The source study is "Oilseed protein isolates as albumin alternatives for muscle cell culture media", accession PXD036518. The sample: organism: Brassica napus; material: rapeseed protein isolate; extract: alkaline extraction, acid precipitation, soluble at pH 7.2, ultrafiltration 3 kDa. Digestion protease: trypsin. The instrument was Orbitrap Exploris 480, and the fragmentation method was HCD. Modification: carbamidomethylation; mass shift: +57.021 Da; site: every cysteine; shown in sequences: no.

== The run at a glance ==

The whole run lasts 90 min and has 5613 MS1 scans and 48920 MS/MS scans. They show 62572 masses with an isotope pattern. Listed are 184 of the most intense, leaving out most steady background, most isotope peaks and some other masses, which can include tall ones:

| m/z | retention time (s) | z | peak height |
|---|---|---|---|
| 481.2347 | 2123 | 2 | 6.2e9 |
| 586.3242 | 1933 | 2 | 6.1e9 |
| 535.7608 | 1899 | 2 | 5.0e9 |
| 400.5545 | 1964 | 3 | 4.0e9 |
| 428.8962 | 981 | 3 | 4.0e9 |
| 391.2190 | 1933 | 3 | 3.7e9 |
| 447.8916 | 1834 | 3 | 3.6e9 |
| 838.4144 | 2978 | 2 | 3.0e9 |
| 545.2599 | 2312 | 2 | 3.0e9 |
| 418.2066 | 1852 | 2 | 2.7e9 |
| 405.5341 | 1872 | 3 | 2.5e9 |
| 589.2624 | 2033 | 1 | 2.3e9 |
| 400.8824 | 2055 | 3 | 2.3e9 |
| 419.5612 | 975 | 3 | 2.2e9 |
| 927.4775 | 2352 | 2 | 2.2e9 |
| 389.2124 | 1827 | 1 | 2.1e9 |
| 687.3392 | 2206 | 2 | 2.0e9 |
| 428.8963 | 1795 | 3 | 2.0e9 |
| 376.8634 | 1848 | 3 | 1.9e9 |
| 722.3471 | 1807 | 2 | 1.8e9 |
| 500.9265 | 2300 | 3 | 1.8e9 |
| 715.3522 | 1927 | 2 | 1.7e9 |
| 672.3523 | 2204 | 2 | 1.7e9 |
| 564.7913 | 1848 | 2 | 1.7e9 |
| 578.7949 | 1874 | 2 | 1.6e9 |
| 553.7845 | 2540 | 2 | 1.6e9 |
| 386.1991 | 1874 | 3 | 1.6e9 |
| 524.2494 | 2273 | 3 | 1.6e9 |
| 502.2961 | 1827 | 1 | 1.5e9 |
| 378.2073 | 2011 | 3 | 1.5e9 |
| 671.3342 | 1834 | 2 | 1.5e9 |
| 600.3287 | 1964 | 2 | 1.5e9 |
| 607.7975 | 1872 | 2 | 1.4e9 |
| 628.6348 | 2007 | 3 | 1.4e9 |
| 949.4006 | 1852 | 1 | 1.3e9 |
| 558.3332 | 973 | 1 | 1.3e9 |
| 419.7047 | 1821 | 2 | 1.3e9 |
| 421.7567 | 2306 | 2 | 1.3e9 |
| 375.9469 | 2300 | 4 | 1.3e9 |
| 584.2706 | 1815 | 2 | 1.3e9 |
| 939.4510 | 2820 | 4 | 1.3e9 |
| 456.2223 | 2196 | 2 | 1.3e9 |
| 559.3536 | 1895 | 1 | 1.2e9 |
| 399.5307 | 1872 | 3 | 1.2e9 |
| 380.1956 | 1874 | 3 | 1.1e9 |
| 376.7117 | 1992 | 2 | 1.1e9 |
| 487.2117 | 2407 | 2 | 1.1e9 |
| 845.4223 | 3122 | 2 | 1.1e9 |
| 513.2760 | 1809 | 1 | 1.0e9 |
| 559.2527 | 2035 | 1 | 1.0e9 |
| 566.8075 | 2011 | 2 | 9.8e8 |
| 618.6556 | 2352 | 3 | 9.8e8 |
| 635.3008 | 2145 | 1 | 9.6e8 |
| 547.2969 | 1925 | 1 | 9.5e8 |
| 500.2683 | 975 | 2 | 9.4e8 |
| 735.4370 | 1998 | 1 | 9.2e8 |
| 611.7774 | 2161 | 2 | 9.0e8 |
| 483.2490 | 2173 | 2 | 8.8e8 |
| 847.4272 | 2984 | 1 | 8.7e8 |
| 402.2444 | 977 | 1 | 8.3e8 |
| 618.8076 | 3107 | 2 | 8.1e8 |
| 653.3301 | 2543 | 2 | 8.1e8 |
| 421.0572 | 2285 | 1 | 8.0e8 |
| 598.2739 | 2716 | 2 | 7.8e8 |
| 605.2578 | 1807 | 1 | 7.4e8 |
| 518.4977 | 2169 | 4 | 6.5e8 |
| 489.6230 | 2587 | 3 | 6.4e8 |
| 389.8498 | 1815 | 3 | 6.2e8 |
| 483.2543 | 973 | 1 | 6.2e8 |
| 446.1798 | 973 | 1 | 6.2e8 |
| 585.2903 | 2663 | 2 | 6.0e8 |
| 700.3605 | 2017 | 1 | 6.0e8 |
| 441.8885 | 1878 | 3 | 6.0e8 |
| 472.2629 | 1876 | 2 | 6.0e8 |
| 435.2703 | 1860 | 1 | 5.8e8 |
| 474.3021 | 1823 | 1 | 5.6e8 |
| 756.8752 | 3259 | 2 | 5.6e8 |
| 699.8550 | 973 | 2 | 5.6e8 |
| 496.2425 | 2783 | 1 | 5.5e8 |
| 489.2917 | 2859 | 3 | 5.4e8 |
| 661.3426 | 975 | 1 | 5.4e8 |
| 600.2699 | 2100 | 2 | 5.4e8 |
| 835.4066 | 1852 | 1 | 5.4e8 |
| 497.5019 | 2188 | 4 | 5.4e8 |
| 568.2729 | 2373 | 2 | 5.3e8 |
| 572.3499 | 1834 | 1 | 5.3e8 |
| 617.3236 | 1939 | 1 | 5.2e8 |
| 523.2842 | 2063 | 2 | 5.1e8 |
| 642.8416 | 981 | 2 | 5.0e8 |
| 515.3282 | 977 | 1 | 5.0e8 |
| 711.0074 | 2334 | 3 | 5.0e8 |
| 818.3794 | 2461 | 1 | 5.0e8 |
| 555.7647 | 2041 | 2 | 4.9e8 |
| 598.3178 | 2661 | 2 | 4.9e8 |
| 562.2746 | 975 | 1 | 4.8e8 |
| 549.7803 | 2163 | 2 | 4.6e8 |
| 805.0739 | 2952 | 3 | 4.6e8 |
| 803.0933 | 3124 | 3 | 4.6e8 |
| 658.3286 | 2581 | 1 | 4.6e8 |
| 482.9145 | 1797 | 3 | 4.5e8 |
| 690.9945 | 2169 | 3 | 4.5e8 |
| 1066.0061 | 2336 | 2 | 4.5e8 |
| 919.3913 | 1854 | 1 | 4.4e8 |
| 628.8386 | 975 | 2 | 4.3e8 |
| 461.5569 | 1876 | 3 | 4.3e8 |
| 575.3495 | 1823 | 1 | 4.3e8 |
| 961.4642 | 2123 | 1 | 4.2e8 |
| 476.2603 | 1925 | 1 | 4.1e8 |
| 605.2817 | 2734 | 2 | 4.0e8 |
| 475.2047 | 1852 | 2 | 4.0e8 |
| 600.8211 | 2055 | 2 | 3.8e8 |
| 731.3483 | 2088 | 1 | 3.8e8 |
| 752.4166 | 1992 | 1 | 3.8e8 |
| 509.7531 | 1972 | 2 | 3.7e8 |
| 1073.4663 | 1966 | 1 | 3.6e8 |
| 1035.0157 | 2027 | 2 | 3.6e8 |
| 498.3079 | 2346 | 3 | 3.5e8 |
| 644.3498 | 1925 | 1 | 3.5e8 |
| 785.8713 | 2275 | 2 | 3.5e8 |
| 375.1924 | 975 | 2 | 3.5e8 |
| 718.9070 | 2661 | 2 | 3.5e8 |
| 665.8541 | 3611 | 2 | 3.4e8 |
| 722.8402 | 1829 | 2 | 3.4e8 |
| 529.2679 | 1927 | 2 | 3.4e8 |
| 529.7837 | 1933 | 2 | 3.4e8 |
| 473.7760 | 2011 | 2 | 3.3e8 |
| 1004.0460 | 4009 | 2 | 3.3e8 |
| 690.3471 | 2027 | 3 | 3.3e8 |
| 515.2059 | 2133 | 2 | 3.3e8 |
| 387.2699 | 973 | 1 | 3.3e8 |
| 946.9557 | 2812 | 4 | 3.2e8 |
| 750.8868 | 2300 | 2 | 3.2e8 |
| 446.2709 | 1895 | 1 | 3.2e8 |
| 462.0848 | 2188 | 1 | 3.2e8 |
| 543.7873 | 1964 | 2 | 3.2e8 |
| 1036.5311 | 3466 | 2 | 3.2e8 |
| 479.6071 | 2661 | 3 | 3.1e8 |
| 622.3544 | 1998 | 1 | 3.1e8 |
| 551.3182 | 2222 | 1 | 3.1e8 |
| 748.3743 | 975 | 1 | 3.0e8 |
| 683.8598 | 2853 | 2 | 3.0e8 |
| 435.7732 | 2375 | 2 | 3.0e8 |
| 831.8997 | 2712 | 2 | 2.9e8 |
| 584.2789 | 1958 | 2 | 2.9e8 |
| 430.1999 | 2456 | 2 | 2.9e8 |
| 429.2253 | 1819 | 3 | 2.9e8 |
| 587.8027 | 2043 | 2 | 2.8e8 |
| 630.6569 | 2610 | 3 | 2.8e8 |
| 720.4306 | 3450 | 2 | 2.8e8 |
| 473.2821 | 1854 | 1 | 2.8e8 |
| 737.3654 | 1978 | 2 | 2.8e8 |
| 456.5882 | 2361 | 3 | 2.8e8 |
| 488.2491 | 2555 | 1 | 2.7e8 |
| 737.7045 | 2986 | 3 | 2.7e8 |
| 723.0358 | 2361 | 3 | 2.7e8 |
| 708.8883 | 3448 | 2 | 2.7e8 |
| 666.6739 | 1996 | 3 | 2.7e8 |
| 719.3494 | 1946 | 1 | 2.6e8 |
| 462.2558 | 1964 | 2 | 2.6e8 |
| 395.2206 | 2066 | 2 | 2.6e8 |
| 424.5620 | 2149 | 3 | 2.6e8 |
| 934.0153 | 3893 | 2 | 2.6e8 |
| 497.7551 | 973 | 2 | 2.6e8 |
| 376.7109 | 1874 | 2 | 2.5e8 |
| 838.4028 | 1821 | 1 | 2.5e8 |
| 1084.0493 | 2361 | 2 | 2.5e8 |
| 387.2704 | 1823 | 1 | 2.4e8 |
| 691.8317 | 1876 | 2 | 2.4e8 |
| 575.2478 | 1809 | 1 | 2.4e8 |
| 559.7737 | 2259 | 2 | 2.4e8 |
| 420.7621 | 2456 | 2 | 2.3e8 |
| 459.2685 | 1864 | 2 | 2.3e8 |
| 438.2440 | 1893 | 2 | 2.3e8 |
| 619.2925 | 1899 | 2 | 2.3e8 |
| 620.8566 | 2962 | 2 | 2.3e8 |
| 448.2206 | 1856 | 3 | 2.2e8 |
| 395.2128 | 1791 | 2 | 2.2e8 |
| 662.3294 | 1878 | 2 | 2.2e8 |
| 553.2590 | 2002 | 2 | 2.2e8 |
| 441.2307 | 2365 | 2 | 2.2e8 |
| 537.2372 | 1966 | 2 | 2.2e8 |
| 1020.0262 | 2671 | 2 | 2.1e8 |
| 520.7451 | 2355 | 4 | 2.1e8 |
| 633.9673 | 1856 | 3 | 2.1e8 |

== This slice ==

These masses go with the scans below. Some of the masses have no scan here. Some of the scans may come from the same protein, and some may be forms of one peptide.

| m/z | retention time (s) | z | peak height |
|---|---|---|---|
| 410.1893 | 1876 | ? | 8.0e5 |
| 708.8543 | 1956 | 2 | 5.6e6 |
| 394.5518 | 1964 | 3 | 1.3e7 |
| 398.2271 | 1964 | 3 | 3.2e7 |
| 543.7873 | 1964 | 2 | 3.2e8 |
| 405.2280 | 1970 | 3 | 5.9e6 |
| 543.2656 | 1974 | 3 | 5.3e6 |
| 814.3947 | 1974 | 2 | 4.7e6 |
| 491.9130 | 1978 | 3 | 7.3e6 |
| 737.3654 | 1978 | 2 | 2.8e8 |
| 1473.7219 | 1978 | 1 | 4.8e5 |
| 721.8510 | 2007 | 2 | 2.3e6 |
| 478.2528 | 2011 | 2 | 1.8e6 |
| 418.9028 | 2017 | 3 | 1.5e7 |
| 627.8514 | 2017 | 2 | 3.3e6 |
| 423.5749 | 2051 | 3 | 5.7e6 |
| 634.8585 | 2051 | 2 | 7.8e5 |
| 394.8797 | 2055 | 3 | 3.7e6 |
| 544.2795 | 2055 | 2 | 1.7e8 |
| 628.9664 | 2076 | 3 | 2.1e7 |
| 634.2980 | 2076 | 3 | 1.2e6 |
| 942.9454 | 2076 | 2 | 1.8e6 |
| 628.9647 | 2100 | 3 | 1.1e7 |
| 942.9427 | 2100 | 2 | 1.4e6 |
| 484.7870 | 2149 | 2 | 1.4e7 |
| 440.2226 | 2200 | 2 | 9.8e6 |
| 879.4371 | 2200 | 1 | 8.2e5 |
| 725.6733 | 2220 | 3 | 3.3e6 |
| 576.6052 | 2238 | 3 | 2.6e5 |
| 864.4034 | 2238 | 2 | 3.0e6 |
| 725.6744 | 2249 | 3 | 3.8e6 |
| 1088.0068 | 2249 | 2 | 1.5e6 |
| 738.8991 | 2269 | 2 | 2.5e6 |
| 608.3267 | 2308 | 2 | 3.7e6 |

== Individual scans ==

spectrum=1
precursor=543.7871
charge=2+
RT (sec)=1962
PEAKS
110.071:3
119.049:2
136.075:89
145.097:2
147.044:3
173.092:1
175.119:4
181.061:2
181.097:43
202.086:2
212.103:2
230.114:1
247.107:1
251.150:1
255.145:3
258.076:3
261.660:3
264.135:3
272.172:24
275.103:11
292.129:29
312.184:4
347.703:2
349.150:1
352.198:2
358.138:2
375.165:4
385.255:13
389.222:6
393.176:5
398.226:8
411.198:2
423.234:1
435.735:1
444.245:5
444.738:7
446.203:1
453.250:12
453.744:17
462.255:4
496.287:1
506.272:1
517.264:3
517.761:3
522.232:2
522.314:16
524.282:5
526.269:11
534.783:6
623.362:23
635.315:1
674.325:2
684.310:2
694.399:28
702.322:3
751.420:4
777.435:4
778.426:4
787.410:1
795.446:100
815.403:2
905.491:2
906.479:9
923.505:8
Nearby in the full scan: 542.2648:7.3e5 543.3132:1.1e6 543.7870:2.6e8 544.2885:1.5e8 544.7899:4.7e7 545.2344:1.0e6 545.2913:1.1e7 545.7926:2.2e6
Interpreted peaks: 110.071 is imm H, 136.075 is imm Y, 145.097 is internal-TA-CO, 173.092 is internal-TA, 175.119 is y1, 212.103 is internal-QT-H2O, 230.114 is internal-QT, 251.150 is internal-HL, 255.145 is y2-NH3, 261.660 is y4++, 264.135 is a2, 272.172 is y2, 275.103 is b2-NH3, 292.129 is b2, 312.184 is y5++, 347.703 is y6++, 352.198 is internal-THL, 375.165 is b3-H2O, 385.255 is y3, 389.222 is y7-H2O++, 393.176 is b3, 398.226 is y7++, 411.198 is internal-TATH, 423.234 is internal-ATHL, 446.203 is b4-H2O, 453.250 is y8-H2O++, 453.744 is y8-NH3++, 462.255 is y8++, 522.314 is y4, 534.783 is parent-H2O++, 623.362 is y5, 674.325 is a6, 684.310 is b6-H2O, 694.399 is y6, 702.322 is b6, 777.435 is y7-H2O, 778.426 is y7-NH3, 787.410 is a7, 795.446 is y7, 815.403 is b7, 905.491 is y8-H2O, 906.479 is y8-NH3, 923.505 is y8
Likeliest peptide: YQTATHLPR, 99%

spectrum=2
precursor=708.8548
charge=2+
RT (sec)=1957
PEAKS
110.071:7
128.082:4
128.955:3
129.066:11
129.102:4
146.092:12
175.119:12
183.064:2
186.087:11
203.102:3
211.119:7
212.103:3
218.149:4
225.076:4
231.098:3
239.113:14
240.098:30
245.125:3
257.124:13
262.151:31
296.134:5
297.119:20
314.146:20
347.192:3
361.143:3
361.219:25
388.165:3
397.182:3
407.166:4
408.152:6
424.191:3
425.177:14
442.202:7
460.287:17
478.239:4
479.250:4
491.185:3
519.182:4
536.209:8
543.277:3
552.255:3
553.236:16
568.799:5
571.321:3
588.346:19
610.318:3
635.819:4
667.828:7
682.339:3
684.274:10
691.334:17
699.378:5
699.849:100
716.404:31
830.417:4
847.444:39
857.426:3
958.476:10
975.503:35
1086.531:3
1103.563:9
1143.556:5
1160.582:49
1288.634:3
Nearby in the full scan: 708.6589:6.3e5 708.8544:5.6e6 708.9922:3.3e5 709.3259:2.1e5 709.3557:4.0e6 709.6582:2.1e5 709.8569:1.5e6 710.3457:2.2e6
Interpreted peaks: 175.119 is y1, 186.087 is internal-QG, 239.113 is b2-H2O, 240.098 is b2-NH3, 245.125 is y2-NH3, 257.124 is b2, 262.151 is y2, 296.134 is b3-H2O, 297.119 is b3-NH3, 314.146 is b3, 361.219 is y3, 388.165 is internal-QQM, 424.191 is b4-H2O, 425.177 is b4-NH3, 442.202 is b4, 460.287 is y4, 479.250 is y8-H2O++, 543.277 is y9-H2O++, 552.255 is b5-H2O, 553.236 is b5-NH3, 571.321 is y5-NH3, 588.346 is y5, 635.819 is y11-H2O++, 684.274 is b6-NH3, 699.378 is y6-NH3, 699.849 is parent-H2O++, 716.404 is y6, 830.417 is y7-NH3, 847.444 is y7, 958.476 is y8-NH3, 975.503 is y8, 1086.531 is y9-NH3, 1103.563 is y9, 1143.556 is y10-NH3, 1160.582 is y10, 1288.634 is y11
Likeliest peptide: QQGQQMQQVVSR, 99%

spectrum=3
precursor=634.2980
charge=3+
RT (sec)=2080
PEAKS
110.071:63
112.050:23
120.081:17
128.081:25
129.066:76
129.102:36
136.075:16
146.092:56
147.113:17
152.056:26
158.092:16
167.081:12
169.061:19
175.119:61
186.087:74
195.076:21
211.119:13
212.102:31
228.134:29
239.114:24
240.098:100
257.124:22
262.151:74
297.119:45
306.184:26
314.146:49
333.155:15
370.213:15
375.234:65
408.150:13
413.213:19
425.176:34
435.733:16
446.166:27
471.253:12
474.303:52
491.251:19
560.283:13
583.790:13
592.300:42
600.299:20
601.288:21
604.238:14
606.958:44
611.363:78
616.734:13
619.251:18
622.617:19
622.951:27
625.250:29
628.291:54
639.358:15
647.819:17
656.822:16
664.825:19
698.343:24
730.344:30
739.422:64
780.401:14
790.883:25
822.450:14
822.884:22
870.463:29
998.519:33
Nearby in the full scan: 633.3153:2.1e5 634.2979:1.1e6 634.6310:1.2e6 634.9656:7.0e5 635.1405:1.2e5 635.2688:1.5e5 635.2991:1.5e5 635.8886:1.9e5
Interpreted peaks: 110.071 is imm H, 158.092 is y1-NH3, 175.119 is y1, 186.087 is internal-QG, 239.114 is b2-H2O, 240.098 is b2-NH3, 257.124 is b2, 262.151 is y2, 297.119 is b3-NH3, 306.184 is y5++, 314.146 is b3, 370.213 is y6++, 375.234 is y3, 425.176 is b4-NH3, 435.733 is y7++, 474.303 is y4, 491.251 is y8-NH3++, 583.790 is y10-NH3++, 592.300 is y10++, 611.363 is y5, 628.291 is parent-H2O+++, 647.819 is y11-H2O++, 656.822 is y11++, 698.343 is y12-CH4SO++, 730.344 is y12++, 739.422 is y6, 790.883 is y14-CH4SO++, 822.884 is y14++, 870.463 is y7, 998.519 is y8
Likeliest peptide: QQGQM[+15.9949]Q[+0.9840]GQQMQHVISR, 95%

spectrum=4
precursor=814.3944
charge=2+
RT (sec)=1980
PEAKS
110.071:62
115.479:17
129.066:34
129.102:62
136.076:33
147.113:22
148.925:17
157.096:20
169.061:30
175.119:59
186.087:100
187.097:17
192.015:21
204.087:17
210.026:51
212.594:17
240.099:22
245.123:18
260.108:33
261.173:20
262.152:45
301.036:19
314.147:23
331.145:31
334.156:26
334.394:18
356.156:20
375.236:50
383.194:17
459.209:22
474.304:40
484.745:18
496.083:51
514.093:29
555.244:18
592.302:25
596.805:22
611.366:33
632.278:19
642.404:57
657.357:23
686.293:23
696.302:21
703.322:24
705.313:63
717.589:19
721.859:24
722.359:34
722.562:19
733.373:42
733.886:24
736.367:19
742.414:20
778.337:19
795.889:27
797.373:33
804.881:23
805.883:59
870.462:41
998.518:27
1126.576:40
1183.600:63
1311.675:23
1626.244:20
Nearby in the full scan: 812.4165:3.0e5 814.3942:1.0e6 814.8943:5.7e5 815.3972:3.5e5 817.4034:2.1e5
Against scan 3, this peptide measures about 273.10 Da lighter. The peaks in common include that scan's y1, y2, y3, y4, y5, y7, y8 and y10++.
Interpreted peaks: 110.071 is imm H, 169.061 is b2-NH3, 175.119 is y1, 186.087 is b2, 245.123 is y2-NH3, 262.152 is y2, 314.147 is internal-QGQ, 375.236 is y3, 474.304 is y4, 592.302 is y10++, 611.366 is y5, 721.859 is y12++, 722.359 is y12++ 13C, 805.883 is parent-NH3++, 870.462 is y7, 998.518 is y8, 1126.576 is y9, 1183.600 is y10, 1311.675 is y11
Likeliest peptide: GQMQGQQMQHVISR, 99%

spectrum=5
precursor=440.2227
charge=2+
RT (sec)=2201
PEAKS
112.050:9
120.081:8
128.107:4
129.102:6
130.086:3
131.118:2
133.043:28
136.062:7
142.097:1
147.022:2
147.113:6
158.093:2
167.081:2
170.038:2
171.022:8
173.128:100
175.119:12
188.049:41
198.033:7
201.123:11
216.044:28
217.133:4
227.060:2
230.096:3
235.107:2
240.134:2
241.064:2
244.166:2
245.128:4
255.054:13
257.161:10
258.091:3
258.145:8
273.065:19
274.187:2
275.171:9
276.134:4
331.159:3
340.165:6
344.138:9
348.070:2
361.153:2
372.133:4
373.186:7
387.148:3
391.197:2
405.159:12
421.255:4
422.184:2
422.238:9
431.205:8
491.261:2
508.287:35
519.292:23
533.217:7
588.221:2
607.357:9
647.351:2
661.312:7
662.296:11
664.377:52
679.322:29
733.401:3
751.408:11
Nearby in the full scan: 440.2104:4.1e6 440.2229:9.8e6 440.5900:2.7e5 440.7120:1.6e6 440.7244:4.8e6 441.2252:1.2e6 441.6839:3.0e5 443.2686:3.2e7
Interpreted peaks: 120.081 is imm F, 129.102 is y1-H2O, 130.086 is y1-NH3, 133.043 is imm C(cam), 147.113 is y1, 173.128 is a2, 201.123 is b2, 257.161 is y2-H2O, 258.145 is y2-NH3, 275.171 is y2, 340.165 is y5++, 361.153 is b3, 373.186 is internal-PFQ, 405.159 is internal-CPF, 422.238 is y3, 519.292 is y4, 533.217 is internal-CPFQ, 662.296 is y5-NH3, 679.322 is y5
Likeliest peptide: SICPFQK, 98%

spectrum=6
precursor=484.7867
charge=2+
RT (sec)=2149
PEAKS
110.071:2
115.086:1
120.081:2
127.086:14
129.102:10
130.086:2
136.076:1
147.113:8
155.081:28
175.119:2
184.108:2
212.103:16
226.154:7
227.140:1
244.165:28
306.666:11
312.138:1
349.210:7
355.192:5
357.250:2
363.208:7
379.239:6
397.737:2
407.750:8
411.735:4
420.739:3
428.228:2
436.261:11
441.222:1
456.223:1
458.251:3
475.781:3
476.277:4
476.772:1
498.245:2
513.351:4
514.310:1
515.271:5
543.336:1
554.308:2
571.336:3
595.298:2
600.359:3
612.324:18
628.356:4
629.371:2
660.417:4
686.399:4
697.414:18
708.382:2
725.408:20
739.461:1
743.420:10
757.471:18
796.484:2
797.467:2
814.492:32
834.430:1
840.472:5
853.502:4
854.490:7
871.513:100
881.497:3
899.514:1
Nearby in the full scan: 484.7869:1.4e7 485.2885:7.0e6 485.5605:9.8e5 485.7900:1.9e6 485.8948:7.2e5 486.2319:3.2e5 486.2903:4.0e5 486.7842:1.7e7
Interpreted peaks: 120.081 is imm F, 127.086 is a2, 129.102 is y1-H2O, 130.086 is y1-NH3, 147.113 is y1, 155.081 is b2, 184.108 is a3, 212.103 is b3, 226.154 is y2-H2O, 227.140 is y2-NH3, 244.165 is y2, 306.666 is b6++, 357.250 is y3, 363.208 is b7++, 379.239 is y6++, 407.750 is y7++, 411.735 is b8++, 428.228 is a5, 436.261 is y8++, 456.223 is b5, 458.251 is internal-GPFR, 475.781 is parent-H2O++, 476.277 is parent-NH3++, 513.351 is y4, 514.310 is internal-PFRI, 595.298 is b6-NH3, 612.324 is b6, 660.417 is y5, 697.414 is a7, 708.382 is b7-NH3, 725.408 is b7, 757.471 is y6, 797.467 is y7-NH3, 814.492 is y7, 854.490 is y8-NH3, 871.513 is y8
Likeliest peptide: PGGPFRIPK, 99%

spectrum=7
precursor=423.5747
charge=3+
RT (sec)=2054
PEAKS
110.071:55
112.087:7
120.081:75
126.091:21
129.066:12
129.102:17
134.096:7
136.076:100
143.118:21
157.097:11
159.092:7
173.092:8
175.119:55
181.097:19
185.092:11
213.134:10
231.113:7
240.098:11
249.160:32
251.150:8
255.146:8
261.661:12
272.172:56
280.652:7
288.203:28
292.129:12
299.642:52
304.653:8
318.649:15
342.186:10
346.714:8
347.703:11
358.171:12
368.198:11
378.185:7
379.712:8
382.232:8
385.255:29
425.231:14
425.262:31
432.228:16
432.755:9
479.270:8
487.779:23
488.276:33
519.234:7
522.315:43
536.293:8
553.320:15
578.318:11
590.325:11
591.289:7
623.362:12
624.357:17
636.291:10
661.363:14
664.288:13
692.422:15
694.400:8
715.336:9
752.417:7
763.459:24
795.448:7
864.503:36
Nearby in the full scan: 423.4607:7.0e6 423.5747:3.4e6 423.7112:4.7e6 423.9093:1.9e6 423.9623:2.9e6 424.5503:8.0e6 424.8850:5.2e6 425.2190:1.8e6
Interpreted peaks: 110.071 is imm H, 112.087 is imm R-NH3, 126.091 is imm K(ac)-NH3, 136.076 is imm Y, 143.118 is imm K(ac), 173.092 is internal-TA, 175.119 is y1, 249.160 is a2, 251.150 is internal-HL, 255.146 is y2-NH3, 261.661 is y4++, 272.172 is y2, 292.129 is internal-YQ, 346.714 is y5++, 382.232 is y6++, 385.255 is y3, 432.755 is y7++, 487.779 is y8-H2O++, 488.276 is y8-NH3++, 522.315 is y4, 578.318 is y9++, 692.422 is y5, 763.459 is y6, 864.503 is y7
Likeliest peptide: IYQTAK[+42.0106]HLPR, 90%

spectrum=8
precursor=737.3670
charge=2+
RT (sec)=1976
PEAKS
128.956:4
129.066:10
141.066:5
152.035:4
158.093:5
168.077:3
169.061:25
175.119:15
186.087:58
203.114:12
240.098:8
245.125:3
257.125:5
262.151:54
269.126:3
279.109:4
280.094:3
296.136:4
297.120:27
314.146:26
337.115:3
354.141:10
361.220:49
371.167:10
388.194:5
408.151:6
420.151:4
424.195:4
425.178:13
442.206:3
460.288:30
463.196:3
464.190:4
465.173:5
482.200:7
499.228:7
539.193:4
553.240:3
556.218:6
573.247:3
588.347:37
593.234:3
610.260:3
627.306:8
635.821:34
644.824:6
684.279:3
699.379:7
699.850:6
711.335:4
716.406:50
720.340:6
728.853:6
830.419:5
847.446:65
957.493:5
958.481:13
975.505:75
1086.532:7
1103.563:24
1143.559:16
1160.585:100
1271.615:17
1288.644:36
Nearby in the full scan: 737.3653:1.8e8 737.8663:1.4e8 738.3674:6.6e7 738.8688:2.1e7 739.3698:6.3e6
Relative to scan 2, the neutral mass is about 57.02 Da heavier. Recurring here: scan 2's y4, y5, y6, y7, y8, y9, y10 and y11. Moved by the same mass: scan 2's b2 to 314.146 (b3 here), b3 to 371.167 (b4 here), b4 to 499.228 (b5 here).
Interpreted peaks: 158.093 is a2, 168.077 is b2-H2O, 169.061 is b2-NH3, 175.119 is y1, 186.087 is b2, 245.125 is y2-NH3, 257.125 is internal-QQ, 262.151 is y2, 296.136 is b3-H2O, 297.120 is b3-NH3, 314.146 is b3, 354.141 is b4-NH3, 361.220 is y3, 371.167 is b4, 442.206 is internal-QQGQ, 460.288 is y4, 482.200 is b5-NH3, 499.228 is b5, 588.347 is y5, 610.260 is b6-NH3, 635.821 is y11-H2O++, 644.824 is y11++, 699.379 is y6-NH3, 699.850 is y12-H2O++, 716.406 is y6, 728.853 is parent-NH3++, 830.419 is y7-NH3, 847.446 is y7, 957.493 is y8-H2O, 958.481 is y8-NH3, 975.505 is y8, 1086.532 is y9-NH3, 1103.563 is y9, 1143.559 is y10-NH3, 1160.585 is y10, 1271.615 is y11-NH3, 1288.644 is y11
Likeliest peptide: GQQGQQMQQVVSR, 99%

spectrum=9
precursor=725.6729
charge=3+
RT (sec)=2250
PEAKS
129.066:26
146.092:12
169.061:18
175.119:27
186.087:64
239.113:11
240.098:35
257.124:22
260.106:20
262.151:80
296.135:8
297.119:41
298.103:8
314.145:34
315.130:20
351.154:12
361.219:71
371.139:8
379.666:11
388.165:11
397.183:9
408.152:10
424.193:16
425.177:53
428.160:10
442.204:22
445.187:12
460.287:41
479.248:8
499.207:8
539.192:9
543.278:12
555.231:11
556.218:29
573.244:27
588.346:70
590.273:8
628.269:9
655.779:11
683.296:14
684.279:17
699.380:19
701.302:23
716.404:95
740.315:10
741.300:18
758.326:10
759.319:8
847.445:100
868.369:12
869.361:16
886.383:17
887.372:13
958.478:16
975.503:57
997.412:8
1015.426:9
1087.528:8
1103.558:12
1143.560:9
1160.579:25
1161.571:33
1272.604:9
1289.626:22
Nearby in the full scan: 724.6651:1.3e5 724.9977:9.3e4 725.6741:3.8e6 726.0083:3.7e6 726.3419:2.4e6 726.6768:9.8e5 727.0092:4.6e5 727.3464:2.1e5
Relative to scan 8, the neutral mass is about 701.28 Da heavier. Shared peaks include scan 8's y3, y4, y5, y6, y7, y8, y9 and y10. Moved by the same mass: that scan's b3 to 1015.426 (b9 here).
Interpreted peaks: 175.119 is y1, 186.087 is internal-QG, 239.113 is b2-H2O, 240.098 is b2-NH3, 257.124 is b2, 260.106 is internal-QM, 262.151 is y2, 296.135 is b3-H2O, 297.119 is b3-NH3, 314.145 is b3, 315.130 is internal-GQQ[+0.9840], 361.219 is y3, 388.165 is internal-QMQ, 424.193 is b4-H2O, 425.177 is b4-NH3, 442.204 is b4, 445.187 is internal-QGQM, 460.287 is y4, 479.248 is y8-H2O++, 543.278 is y9-H2O++, 555.231 is b5-H2O, 556.218 is b5-NH3, 573.244 is b5, 588.346 is y5, 683.296 is b6-H2O, 684.279 is b6-NH3, 699.380 is y6-NH3, 701.302 is b6, 716.404 is y6, 740.315 is b7-H2O, 741.300 is b7-NH3, 758.326 is b7, 847.445 is y7, 868.369 is b8-H2O, 869.361 is b8-NH3, 886.383 is b8, 958.478 is y8-NH3, 975.503 is y8, 997.412 is b9-H2O, 1015.426 is b9, 1103.558 is y9, 1143.560 is y10-NH3, 1160.579 is y10, 1272.604 is y11-NH3, 1289.626 is y11
Likeliest peptide: QQGQMQGQQ[+0.9840]GQQMQQVVSR, 95%

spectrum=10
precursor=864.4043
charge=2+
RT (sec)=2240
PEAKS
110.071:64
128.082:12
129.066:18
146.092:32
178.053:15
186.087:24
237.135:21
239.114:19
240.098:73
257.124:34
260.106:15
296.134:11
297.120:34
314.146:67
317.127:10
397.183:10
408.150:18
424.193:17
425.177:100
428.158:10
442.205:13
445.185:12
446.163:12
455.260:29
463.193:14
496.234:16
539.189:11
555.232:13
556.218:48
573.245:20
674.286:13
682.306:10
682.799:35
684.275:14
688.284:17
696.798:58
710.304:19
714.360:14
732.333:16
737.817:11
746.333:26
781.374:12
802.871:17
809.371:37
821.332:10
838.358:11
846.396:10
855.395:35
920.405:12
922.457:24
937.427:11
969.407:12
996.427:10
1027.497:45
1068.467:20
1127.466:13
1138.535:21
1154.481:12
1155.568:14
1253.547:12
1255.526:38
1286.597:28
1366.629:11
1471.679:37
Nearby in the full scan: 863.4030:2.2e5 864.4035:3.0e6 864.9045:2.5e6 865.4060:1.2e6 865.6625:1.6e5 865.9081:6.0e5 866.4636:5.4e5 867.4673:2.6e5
Interpreted peaks: 110.071 is imm H, 186.087 is internal-QG, 237.135 is internal-HV, 239.114 is b2-H2O, 240.098 is b2-NH3, 257.124 is b2, 260.106 is internal-QM, 296.134 is b3-H2O, 297.120 is b3-NH3, 314.146 is b3, 317.127 is internal-GQM, 424.193 is b4-H2O, 425.177 is b4-NH3, 442.205 is b4, 445.185 is internal-QGQM, 455.260 is y4, 496.234 is internal-MQHV, 555.232 is b5-H2O, 556.218 is b5-NH3, 573.245 is b5, 684.275 is b6-NH3, 696.798 is b12-H2O++, 714.360 is y6, 746.333 is b13-H2O++, 802.871 is b14-H2O++, 855.395 is parent-H2O++, 996.427 is b9-H2O, 1027.497 is y9, 1127.466 is b10-H2O, 1138.535 is y10-NH3, 1255.526 is b11-H2O, 1286.597 is y11, 1471.679 is y13
Likeliest peptide: QQGQMQGQQMQHVIS, 99%

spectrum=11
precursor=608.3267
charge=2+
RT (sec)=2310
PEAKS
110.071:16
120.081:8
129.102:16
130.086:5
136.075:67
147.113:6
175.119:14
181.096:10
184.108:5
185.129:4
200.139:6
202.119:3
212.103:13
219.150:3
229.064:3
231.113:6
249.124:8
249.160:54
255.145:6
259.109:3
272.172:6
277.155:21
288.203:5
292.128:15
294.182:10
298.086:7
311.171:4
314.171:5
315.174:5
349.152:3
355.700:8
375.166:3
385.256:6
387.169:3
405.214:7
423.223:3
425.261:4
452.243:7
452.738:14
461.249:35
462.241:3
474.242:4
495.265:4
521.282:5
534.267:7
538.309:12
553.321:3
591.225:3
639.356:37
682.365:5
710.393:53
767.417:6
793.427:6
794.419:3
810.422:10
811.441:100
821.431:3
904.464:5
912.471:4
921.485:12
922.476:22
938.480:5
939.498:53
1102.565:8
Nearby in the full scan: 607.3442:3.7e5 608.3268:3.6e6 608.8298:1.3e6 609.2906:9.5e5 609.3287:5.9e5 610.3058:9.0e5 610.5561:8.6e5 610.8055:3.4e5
Relative to scan 1, the neutral mass is about 129.08 Da heavier. Shared peaks include that scan's y1, y2 and y3.
Interpreted peaks: 110.071 is imm H, 136.075 is imm Y, 175.119 is y1, 249.160 is a2, 255.145 is y2-NH3, 272.172 is y2, 277.155 is b2, 292.128 is internal-YQ, 355.700 is y6++, 385.256 is y3, 405.214 is b3, 461.249 is y8-H2O++, 538.309 is y4, 639.356 is y5, 710.393 is y6, 793.427 is y7-H2O, 794.419 is y7-NH3, 811.441 is y7, 921.485 is y8-H2O, 922.476 is y8-NH3, 939.498 is y8, 1102.565 is y9
Likeliest peptide: IYQTATH[+15.9949]LPR, 90%

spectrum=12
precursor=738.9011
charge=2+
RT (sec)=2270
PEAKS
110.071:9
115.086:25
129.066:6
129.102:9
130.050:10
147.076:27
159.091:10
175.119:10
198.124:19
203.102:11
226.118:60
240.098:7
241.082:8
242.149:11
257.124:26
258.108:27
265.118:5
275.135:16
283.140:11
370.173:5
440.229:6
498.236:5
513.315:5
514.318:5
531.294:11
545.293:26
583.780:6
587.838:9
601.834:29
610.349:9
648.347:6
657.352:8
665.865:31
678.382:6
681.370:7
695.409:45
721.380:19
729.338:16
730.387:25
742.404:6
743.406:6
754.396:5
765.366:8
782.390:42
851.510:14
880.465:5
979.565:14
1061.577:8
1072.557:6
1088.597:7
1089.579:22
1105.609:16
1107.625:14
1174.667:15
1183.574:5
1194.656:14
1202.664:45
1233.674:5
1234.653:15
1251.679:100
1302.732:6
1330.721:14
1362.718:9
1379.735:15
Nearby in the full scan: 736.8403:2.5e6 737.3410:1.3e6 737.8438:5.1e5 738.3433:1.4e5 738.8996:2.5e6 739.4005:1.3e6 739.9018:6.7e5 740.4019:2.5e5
Interpreted peaks: 129.066 is y1-H2O, 130.050 is y1-NH3, 147.076 is y1, 198.124 is internal-PQ-CO, 226.118 is internal-PQ, 242.149 is internal-LQ, 257.124 is y2-H2O, 258.108 is y2-NH3, 275.135 is y2, 283.140 is internal-QGP, 370.173 is b4, 440.229 is b8++, 545.293 is b10++, 601.834 is b11++, 657.352 is b12-NH3++, 665.865 is b12++, 678.382 is y6-NH3, 695.409 is y6, 730.387 is parent-NH3++, 754.396 is a7, 765.366 is b7-NH3, 782.390 is b7, 851.510 is y7, 979.565 is y8, 1072.557 is b10-NH3, 1089.579 is b10, 1107.625 is y9, 1174.667 is a11, 1202.664 is b11, 1302.732 is a12, 1330.721 is b12
Likeliest peptide: SQGPQQRPPLLQQ, 99%

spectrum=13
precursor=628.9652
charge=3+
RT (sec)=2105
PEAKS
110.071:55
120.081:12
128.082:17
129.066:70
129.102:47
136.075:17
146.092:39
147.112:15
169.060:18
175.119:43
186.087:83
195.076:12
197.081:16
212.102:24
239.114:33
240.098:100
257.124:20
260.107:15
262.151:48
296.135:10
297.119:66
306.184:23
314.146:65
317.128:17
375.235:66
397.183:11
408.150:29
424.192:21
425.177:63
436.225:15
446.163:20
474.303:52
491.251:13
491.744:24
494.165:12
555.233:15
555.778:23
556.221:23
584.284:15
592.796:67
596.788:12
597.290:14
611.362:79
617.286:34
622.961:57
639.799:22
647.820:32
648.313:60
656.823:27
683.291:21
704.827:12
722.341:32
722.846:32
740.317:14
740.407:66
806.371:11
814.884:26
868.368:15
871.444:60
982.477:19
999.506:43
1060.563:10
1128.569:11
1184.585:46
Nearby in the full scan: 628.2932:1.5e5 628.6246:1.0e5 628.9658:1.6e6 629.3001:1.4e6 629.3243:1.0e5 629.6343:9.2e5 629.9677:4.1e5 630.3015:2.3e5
Relative to scan 3, the neutral mass is about 16.00 Da lighter. Shared peaks include that scan's b3, y1, y2, y3, y4, y5, y5++ and y11++. Shifted by that mass, divided by the ion's charge: scan 3's y12++ to 722.341, y14++ to 814.884.
Interpreted peaks: 110.071 is imm H, 175.119 is y1, 186.087 is internal-QG, 239.114 is b2-H2O, 240.098 is b2-NH3, 257.124 is b2, 260.107 is internal-QM, 262.151 is y2, 296.135 is b3-H2O, 297.119 is b3-NH3, 306.184 is y5++, 314.146 is b3, 317.128 is internal-GQM, 375.235 is y3, 424.192 is b4-H2O, 425.177 is b4-NH3, 436.225 is y7++, 474.303 is y4, 491.251 is y8-H2O++, 491.744 is y8-NH3++, 555.233 is b5-H2O, 556.221 is b5-NH3, 584.284 is y10-NH3++, 592.796 is y10++, 611.362 is y5, 622.961 is parent-H2O+++, 647.820 is y11-H2O++, 648.313 is y11-NH3++, 656.823 is y11++, 683.291 is b6-H2O, 722.341 is y12++, 722.846 is y12++ 13C, 740.317 is b7-H2O, 740.407 is y6, 806.371 is y14-NH3++, 814.884 is y14++, 868.368 is b8-H2O, 871.444 is y7, 982.477 is y8-NH3, 999.506 is y8, 1184.585 is y10
Likeliest peptide: QQGQMQGQQMQ[+0.9840]HVISR, 99%

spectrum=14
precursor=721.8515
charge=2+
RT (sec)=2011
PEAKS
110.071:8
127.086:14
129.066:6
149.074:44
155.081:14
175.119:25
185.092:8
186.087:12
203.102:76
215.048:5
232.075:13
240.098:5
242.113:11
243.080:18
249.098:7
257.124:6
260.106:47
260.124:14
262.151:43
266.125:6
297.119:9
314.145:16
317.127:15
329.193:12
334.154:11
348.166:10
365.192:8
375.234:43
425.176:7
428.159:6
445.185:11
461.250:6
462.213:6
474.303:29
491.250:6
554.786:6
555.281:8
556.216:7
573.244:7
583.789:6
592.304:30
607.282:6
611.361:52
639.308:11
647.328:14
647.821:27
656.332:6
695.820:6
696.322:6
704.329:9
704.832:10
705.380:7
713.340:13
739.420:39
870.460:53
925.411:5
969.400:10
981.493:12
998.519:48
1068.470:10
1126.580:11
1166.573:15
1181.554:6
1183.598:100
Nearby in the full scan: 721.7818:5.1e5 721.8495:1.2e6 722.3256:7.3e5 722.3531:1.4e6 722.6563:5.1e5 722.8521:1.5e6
Against scan 4, this peptide measures about 185.09 Da lighter. Recurring here: that scan's y3, y4, y5, y7, y8, y9, y10 and y10++.
Interpreted peaks: 110.071 is imm H, 175.119 is y1, 186.087 is internal-QG, 243.080 is b2-NH3, 257.124 is internal-QQ, 260.106 is b2, 262.151 is y2, 266.125 is internal-QH, 314.145 is internal-QGQ, 317.127 is b3, 365.192 is internal-QHV, 375.234 is y3, 428.159 is b4-NH3, 445.185 is b4, 474.303 is y4, 491.250 is y8-NH3++, 554.786 is y9-H2O++, 555.281 is y9-NH3++, 556.216 is b5-NH3, 573.244 is b5, 583.789 is y10-NH3++, 592.304 is y10++, 611.361 is y5, 647.328 is y11-H2O++, 647.821 is y11-NH3++, 656.332 is y11++, 713.340 is parent-NH3++, 739.420 is y6, 870.460 is y7, 969.400 is b8, 981.493 is y8-NH3, 998.519 is y8, 1068.470 is b9, 1126.580 is y9, 1166.573 is y10-NH3, 1181.554 is b10, 1183.598 is y10
Likeliest peptide: MQGQQMQHVISR, 99%

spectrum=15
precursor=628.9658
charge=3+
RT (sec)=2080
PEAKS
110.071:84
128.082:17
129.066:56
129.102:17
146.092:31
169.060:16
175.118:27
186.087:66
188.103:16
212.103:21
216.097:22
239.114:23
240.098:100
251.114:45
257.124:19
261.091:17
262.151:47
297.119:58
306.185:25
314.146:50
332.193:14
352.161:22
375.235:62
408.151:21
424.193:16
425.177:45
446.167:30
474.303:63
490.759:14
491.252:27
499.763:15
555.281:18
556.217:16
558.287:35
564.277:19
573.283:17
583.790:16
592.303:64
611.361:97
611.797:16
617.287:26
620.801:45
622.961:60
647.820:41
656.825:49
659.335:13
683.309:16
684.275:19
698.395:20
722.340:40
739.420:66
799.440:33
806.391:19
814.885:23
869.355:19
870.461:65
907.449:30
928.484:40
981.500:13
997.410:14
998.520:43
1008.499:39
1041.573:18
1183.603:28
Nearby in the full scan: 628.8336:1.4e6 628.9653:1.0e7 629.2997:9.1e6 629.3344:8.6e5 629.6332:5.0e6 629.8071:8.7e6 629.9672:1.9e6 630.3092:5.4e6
Same precursor as scan 13 and at about the same time. A modification may sit on another residue here, which would move the fragments between the two sites. Shared peaks include scan 13's y2, y3, y4, y5, y5++, y11++, y12++ and y14++.
Interpreted peaks: 110.071 is imm H, 175.118 is y1, 186.087 is internal-QG, 239.114 is b2-H2O, 240.098 is b2-NH3, 257.124 is b2, 261.091 is internal-MQ[+0.9840], 262.151 is y2, 297.119 is b3-NH3, 306.185 is y5++, 314.146 is b3, 375.235 is y3, 424.193 is b4-H2O, 425.177 is b4-NH3, 446.167 is internal-GQMQ[+0.9840], 474.303 is y4, 490.759 is y8-H2O++, 491.252 is y8-NH3++, 499.763 is y8++, 555.281 is y9-NH3++, 556.217 is b5-NH3, 583.790 is y10-NH3++, 592.303 is y10++, 611.361 is y5, 622.961 is parent-H2O+++, 647.820 is y11-H2O++, 656.825 is y11++, 684.275 is b6-H2O, 722.340 is y12++, 739.420 is y6, 814.885 is y14++, 869.355 is b8-H2O, 870.461 is y7, 981.500 is y8-NH3, 997.410 is b9-H2O, 998.520 is y8, 1183.603 is y10
Likeliest peptide: QQGQMQ[+0.9840]GQQMQHVISR, 99%

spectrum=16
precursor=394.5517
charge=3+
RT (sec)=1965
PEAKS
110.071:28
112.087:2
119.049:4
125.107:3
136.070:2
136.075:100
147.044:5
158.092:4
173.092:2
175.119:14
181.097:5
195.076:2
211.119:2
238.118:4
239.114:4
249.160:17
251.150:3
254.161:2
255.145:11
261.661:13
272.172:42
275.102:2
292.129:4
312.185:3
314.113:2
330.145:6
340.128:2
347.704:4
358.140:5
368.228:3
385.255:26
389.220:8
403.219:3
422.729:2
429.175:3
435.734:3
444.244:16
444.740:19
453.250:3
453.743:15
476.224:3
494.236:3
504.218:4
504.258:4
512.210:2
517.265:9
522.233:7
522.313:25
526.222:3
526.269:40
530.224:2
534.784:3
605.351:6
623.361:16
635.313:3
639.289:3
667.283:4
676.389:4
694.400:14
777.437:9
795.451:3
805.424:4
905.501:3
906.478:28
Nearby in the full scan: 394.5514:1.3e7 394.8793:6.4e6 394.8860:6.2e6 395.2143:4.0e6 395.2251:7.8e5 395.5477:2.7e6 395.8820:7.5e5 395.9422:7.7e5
Compared with scan 11, the neutral mass is about 34.01 Da lighter. Recurring here: that scan's y1, y2 and y3. Shifted by that mass: that scan's y7 to 777.437, y8 to 905.501.
Interpreted peaks: 110.071 is imm H, 112.087 is imm R-NH3, 136.075 is imm Y, 158.092 is y1-NH3, 173.092 is internal-AT, 175.119 is y1, 211.119 is internal-TH-CO, 239.114 is internal-TH, 249.160 is a2, 251.150 is internal-HL, 254.161 is y2-H2O, 255.145 is y2-NH3, 261.661 is y4++, 272.172 is y2, 292.129 is internal-YQ, 312.185 is y5++, 347.704 is y6++, 368.228 is y3-NH3, 385.255 is y3, 389.220 is y7++, 444.244 is y8-H2O++, 444.740 is y8-NH3++, 453.250 is y8++, 522.313 is y4, 526.269 is y9-NH3++, 534.784 is y9++, 605.351 is y5-H2O, 623.361 is y5, 676.389 is y6-H2O, 694.400 is y6, 777.437 is y7, 905.501 is y8
Likeliest peptide: IYQT[-18.0106]ATHLPR, 90%

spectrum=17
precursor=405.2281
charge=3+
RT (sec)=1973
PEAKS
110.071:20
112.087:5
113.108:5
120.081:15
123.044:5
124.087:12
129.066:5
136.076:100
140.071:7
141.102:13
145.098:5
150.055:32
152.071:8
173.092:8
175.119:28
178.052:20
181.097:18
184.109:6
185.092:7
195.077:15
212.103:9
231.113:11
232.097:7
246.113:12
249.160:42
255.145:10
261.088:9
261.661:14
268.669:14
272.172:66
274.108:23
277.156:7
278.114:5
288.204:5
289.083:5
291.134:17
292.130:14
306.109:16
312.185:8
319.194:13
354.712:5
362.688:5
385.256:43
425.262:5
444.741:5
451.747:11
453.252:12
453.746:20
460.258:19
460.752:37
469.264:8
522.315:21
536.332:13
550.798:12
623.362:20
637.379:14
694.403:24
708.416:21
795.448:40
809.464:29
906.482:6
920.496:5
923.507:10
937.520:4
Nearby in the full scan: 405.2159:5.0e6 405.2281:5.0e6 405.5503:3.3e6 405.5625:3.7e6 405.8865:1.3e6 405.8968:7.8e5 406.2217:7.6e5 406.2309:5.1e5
Interpreted peaks: none
Likeliest peptide: not identified

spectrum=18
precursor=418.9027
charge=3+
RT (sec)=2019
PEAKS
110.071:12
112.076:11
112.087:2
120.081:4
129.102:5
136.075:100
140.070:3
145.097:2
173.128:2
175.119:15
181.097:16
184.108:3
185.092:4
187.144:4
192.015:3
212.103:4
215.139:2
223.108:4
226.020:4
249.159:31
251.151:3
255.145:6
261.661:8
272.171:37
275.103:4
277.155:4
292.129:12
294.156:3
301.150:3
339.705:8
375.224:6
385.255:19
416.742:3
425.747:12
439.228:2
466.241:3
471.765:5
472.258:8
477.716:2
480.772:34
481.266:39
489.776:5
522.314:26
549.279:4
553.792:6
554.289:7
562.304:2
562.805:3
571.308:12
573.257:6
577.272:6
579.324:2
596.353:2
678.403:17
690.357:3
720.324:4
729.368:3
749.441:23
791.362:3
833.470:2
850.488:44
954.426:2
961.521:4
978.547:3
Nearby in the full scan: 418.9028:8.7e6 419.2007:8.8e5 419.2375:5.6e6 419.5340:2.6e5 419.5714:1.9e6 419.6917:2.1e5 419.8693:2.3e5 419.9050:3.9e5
Against scan 7, this peptide measures about 14.02 Da lighter. Shared peaks include scan 7's y1, y2, y3, y4 and y4++. Shifted by that mass, divided by the ion's charge: scan 7's y5 to 678.403, y5++ to 339.705, y6 to 749.441, y6++ to 375.224, y7 to 850.488.
Interpreted peaks: 110.071 is imm H, 112.087 is imm R-NH3, 136.075 is imm Y, 175.119 is y1, 249.159 is a2, 251.151 is internal-HL, 255.145 is y2-NH3, 261.661 is y4++, 272.171 is y2, 277.155 is b2, 292.129 is internal-YQ, 294.156 is internal-K[+27.9949]H, 301.150 is internal-QTA, 339.705 is y5++, 375.224 is y6++, 385.255 is y3, 416.742 is y7-H2O++, 425.747 is y7++, 466.241 is internal-TAK[+27.9949]H, 480.772 is y8-H2O++, 481.266 is y8-NH3++, 489.776 is y8++, 522.314 is y4, 562.304 is y9-H2O++, 571.308 is y9++, 678.403 is y5, 749.441 is y6, 850.488 is y7, 961.521 is y8-NH3, 978.547 is y8
Likeliest peptide: IYQTAK[+27.9949]HLPR, 90%

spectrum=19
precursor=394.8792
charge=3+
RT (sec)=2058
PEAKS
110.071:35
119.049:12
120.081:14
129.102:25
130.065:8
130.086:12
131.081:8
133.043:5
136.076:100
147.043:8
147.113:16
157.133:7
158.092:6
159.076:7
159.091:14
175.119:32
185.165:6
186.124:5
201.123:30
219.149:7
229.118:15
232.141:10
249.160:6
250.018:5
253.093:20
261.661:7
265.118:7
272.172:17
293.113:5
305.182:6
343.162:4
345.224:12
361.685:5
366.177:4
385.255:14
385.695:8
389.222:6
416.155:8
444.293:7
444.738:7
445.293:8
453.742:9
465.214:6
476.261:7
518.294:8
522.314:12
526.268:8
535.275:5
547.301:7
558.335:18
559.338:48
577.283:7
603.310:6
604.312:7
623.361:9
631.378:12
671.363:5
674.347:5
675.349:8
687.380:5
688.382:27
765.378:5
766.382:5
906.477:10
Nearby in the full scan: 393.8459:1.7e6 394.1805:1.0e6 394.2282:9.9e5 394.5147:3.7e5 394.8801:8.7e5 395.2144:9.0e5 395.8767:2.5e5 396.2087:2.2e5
Interpreted peaks: 110.071 is imm H, 136.076 is imm Y, 158.092 is y1-NH3, 175.119 is y1, 249.160 is a2, 261.661 is y4++, 272.172 is y2, 385.255 is y3, 389.222 is y7++, 444.738 is y8-H2O++, 453.742 is y8++, 522.314 is y4, 526.268 is y9-H2O++, 535.275 is y9++, 623.361 is y5, 906.477 is y8
Likeliest peptide: IYET[-18.0106]ATHLPR, 80%

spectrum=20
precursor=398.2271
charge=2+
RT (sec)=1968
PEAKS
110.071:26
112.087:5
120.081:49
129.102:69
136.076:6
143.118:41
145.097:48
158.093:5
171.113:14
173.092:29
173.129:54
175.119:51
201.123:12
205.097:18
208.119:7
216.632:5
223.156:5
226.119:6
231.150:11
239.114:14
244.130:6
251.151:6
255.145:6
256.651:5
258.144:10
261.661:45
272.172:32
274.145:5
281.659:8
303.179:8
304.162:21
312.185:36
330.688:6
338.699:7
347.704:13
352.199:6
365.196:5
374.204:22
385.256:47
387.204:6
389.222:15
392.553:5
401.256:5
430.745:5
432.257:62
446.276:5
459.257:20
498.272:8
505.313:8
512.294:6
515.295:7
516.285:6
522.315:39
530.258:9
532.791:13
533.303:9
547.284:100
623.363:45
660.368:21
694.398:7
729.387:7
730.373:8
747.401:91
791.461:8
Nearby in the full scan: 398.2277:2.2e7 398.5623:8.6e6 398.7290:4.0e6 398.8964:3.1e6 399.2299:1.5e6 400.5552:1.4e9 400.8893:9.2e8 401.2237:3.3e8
Against scan 1, the neutral mass is about 291.12 Da lighter. The two peak together, so the shorter may have broken off the longer in the ion source. Shared peaks include scan 1's y2, y3, y4, y4++, y5, y5++, y6 and y6++.
Interpreted peaks: 110.071 is imm H, 112.087 is imm R-NH3, 145.097 is a2, 158.093 is y1-NH3, 173.092 is b2, 175.119 is y1, 255.145 is y2-NH3, 261.661 is y4++, 272.172 is y2, 303.179 is y5-H2O++, 312.185 is y5++, 338.699 is y6-H2O++, 347.704 is y6++, 352.199 is internal-THL, 385.256 is y3, 389.222 is parent-H2O++, 522.315 is y4, 623.363 is y5, 694.398 is y6
Likeliest peptide: TATHLPR, 99%

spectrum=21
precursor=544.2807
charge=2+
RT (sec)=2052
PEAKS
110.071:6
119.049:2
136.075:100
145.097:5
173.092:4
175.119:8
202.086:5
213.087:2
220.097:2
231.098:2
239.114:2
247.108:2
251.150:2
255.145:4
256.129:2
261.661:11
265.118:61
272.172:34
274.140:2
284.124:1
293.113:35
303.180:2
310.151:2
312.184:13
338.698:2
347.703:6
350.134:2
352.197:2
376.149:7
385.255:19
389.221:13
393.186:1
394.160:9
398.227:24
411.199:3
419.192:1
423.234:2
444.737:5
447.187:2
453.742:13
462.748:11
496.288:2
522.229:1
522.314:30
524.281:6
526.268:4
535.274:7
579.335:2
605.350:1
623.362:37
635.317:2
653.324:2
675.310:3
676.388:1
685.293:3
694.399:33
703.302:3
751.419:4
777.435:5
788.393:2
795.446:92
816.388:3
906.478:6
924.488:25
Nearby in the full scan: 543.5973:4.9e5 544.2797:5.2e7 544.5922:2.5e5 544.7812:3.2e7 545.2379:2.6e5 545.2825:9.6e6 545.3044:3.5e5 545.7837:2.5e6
Against scan 20, this peptide measures about 292.11 Da heavier. Recurring here: scan 20's y2, y3, y4, y4++, y5, y5++, y6 and y6++.
Interpreted peaks: 110.071 is imm H, 136.075 is imm Y, 145.097 is internal-TA-CO, 173.092 is internal-TA, 175.119 is y1, 213.087 is internal-ET-H2O, 231.098 is internal-ET, 239.114 is internal-TH, 251.150 is internal-HL, 255.145 is y2-NH3, 256.129 is internal-TAT-H2O, 261.661 is y4++, 265.118 is a2, 272.172 is y2, 274.140 is internal-TAT, 293.113 is b2, 303.180 is y5-H2O++, 310.151 is internal-ATH, 312.184 is y5++, 338.698 is y6-H2O++, 347.703 is y6++, 352.197 is internal-THL, 376.149 is b3-H2O, 385.255 is y3, 389.221 is y7-H2O++, 394.160 is b3, 398.227 is y7++, 411.199 is internal-TATH, 423.234 is internal-ATHL, 447.187 is b4-H2O, 453.742 is y8-H2O++, 462.748 is y8++, 522.314 is y4, 535.274 is parent-H2O++, 605.350 is y5-H2O, 623.362 is y5, 675.310 is a6, 676.388 is y6-H2O, 685.293 is b6-H2O, 694.399 is y6, 703.302 is b6, 777.435 is y7-H2O, 788.393 is a7, 795.446 is y7, 816.388 is b7, 906.478 is y8-H2O, 924.488 is y8
Likeliest peptide: YETATHLPR, 99%

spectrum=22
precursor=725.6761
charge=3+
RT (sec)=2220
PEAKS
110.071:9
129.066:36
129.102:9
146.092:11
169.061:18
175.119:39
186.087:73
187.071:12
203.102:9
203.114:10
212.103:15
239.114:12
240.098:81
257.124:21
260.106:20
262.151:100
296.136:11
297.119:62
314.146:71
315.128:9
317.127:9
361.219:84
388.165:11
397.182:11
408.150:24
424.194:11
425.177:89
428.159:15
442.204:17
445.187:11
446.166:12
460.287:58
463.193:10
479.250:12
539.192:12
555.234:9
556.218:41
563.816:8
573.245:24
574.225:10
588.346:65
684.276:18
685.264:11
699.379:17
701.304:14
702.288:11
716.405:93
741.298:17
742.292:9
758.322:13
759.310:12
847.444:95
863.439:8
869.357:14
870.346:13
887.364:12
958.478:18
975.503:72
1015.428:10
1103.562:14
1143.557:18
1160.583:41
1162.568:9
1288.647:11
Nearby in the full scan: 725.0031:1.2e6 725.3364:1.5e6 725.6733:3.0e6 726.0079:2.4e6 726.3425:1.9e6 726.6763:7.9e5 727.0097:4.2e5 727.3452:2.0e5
Interpreted peaks: 175.119 is y1, 186.087 is internal-QG, 187.071 is internal-GQ[+0.9840], 239.114 is b2-H2O, 240.098 is b2-NH3, 257.124 is b2, 260.106 is internal-QM, 262.151 is y2, 296.136 is b3-H2O, 297.119 is b3-NH3, 314.146 is b3, 315.128 is internal-QGQ[+0.9840], 317.127 is internal-GQM, 361.219 is y3, 388.165 is internal-QMQ, 424.194 is b4-H2O, 425.177 is b4-NH3, 442.204 is b4, 445.187 is internal-QGQM, 460.287 is y4, 479.250 is y8-H2O++, 555.234 is b5-H2O, 556.218 is b5-NH3, 573.245 is b5, 588.346 is y5, 684.276 is b6-NH3, 699.379 is y6-NH3, 701.304 is b6, 716.405 is y6, 741.298 is b7-NH3, 758.322 is b7, 847.444 is y7, 869.357 is b8-H2O, 870.346 is b8-NH3, 887.364 is b8, 958.478 is y8-NH3, 975.503 is y8, 1015.428 is b9, 1103.562 is y9, 1143.557 is y10-NH3, 1160.583 is y10, 1288.647 is y11
Likeliest peptide: QQGQMQGQ[+0.9840]QGQQMQQVVSR, 40%; QQGQMQ[+0.9840]GQQGQQMQQVVSR, 40%; QQGQMQGQQGQQMQQVVSR with an M+1 precursor, 15%

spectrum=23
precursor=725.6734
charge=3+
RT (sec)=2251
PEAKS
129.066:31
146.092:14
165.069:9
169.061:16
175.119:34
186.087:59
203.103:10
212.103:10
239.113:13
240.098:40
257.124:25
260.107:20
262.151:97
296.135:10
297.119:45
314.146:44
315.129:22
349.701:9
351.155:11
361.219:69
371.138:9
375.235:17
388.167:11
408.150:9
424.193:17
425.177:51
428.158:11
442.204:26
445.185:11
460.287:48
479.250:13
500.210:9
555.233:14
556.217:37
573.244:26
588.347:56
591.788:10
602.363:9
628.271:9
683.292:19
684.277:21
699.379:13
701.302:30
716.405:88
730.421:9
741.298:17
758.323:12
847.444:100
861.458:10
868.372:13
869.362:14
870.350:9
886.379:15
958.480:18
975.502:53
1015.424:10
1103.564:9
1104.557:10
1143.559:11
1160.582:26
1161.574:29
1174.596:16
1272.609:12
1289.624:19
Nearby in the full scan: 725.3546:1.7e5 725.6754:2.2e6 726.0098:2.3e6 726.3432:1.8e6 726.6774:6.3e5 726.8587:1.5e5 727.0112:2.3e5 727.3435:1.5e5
Same precursor as scan 9 and at about the same time. Shared peaks include scan 9's y4, y5, y6, y7, y8, y9, y10 and y11.
Interpreted peaks: 175.119 is y1, 186.087 is internal-QG, 239.113 is b2-H2O, 240.098 is b2-NH3, 257.124 is b2, 260.107 is internal-QM, 262.151 is y2, 296.135 is b3-H2O, 297.119 is b3-NH3, 314.146 is b3, 315.129 is internal-GQQ[+0.9840], 349.701 is y6-H2O++, 361.219 is y3, 388.167 is internal-QMQ, 424.193 is b4-H2O, 425.177 is b4-NH3, 442.204 is b4, 445.185 is internal-QGQM, 460.287 is y4, 479.250 is y8-H2O++, 555.233 is b5-H2O, 556.217 is b5-NH3, 573.244 is b5, 588.347 is y5, 683.292 is b6-H2O, 684.277 is b6-NH3, 699.379 is y6-NH3, 701.302 is b6, 716.405 is y6, 741.298 is b7-NH3, 758.323 is b7, 847.444 is y7, 868.372 is b8-H2O, 869.362 is b8-NH3, 886.379 is b8, 958.480 is y8-NH3, 975.502 is y8, 1015.424 is b9, 1103.564 is y9, 1143.559 is y10-NH3, 1160.582 is y10, 1272.609 is y11-NH3, 1289.624 is y11
Likeliest peptide: QQGQMQGQQ[+0.9840]GQQMQQVVSR, 95%

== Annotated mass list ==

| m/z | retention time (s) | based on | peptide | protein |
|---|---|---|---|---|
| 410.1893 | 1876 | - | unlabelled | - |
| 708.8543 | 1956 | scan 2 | QQGQQMQQVVSR | a variant or close relative of NAP1 |
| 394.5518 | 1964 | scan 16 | IYQT[-18.0106]ATHLPR | a variant or close relative of NAP1 |
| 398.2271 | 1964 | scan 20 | TATHLPR | a variant or close relative of NAP1 |
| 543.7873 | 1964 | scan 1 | YQTATHLPR | a variant or close relative of NAP1 |
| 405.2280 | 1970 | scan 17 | unlabelled | - |
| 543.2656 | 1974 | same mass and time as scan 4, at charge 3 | GQMQGQQMQHVISR | a variant or close relative of NAP1 |
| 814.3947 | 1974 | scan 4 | GQMQGQQMQHVISR | a variant or close relative of NAP1 |
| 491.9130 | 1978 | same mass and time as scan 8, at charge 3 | GQQGQQMQQVVSR | a variant or close relative of NAP1 |
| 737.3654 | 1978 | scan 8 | GQQGQQMQQVVSR | a variant or close relative of NAP1 |
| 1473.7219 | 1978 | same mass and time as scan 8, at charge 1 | GQQGQQMQQVVSR | a variant or close relative of NAP1 |
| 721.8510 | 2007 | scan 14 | MQGQQMQHVISR | a variant or close relative of NAP1 |
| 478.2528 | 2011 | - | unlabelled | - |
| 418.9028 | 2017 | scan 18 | IYQTAK[+27.9949]HLPR | a variant or close relative of NAP1 |
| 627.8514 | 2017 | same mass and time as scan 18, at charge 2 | IYQTAK[+27.9949]HLPR | a variant or close relative of NAP1 |
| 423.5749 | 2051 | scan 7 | IYQTAK[+42.0106]HLPR | a variant or close relative of NAP1 |
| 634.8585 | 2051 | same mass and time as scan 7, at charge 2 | IYQTAK[+42.0106]HLPR | a variant or close relative of NAP1 |
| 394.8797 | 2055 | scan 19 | IYET[-18.0106]ATHLPR (uncertain) | a variant or close relative of NAP1, if the peptide is right |
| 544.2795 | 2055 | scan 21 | YETATHLPR | a variant or close relative of NAP1 |
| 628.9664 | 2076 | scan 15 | QQGQMQ[+0.9840]GQQMQHVISR | a variant or close relative of NAP1 |
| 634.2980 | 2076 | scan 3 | QQGQM[+15.9949]Q[+0.9840]GQQMQHVISR | a variant or close relative of NAP1 |
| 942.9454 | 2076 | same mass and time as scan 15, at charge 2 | QQGQMQ[+0.9840]GQQMQHVISR | a variant or close relative of NAP1 |
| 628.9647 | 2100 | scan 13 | QQGQMQGQQMQ[+0.9840]HVISR | a variant or close relative of NAP1 |
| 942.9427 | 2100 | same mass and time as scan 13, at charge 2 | QQGQMQGQQMQ[+0.9840]HVISR | a variant or close relative of NAP1 |
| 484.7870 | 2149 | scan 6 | PGGPFRIPK | a variant or close relative of NAP1 |
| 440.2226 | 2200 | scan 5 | SICPFQK | a variant or close relative of NAP1 |
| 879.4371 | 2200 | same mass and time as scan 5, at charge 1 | SICPFQK | a variant or close relative of NAP1 |
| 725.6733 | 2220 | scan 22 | QQGQMQGQ[+0.9840]QGQQMQQVVSR (modification uncertain) | a variant or close relative of NAP1 |
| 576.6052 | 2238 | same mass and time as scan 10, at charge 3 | QQGQMQGQQMQHVIS | a variant or close relative of NAP1 |
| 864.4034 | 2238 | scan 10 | QQGQMQGQQMQHVIS | a variant or close relative of NAP1 |
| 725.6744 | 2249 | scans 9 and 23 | QQGQMQGQQ[+0.9840]GQQMQQVVSR | a variant or close relative of NAP1 |
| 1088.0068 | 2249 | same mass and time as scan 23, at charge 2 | QQGQMQGQQ[+0.9840]GQQMQQVVSR | a variant or close relative of NAP1 |
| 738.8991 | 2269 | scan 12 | SQGPQQRPPLLQQ | a variant or close relative of NAP1 |
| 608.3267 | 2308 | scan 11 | IYQTATH[+15.9949]LPR | a variant or close relative of NAP1 |

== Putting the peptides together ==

- Scans 1, 2, 3, 4, 5, 6, 7, 8, 9, 10, 11, 12, 13, 14, 15, 16, 18, 20, 21, 22 and 23: 15 peptides of Napin (NAP1, P17333) or of its close relatives. Scan 19 may belong here too.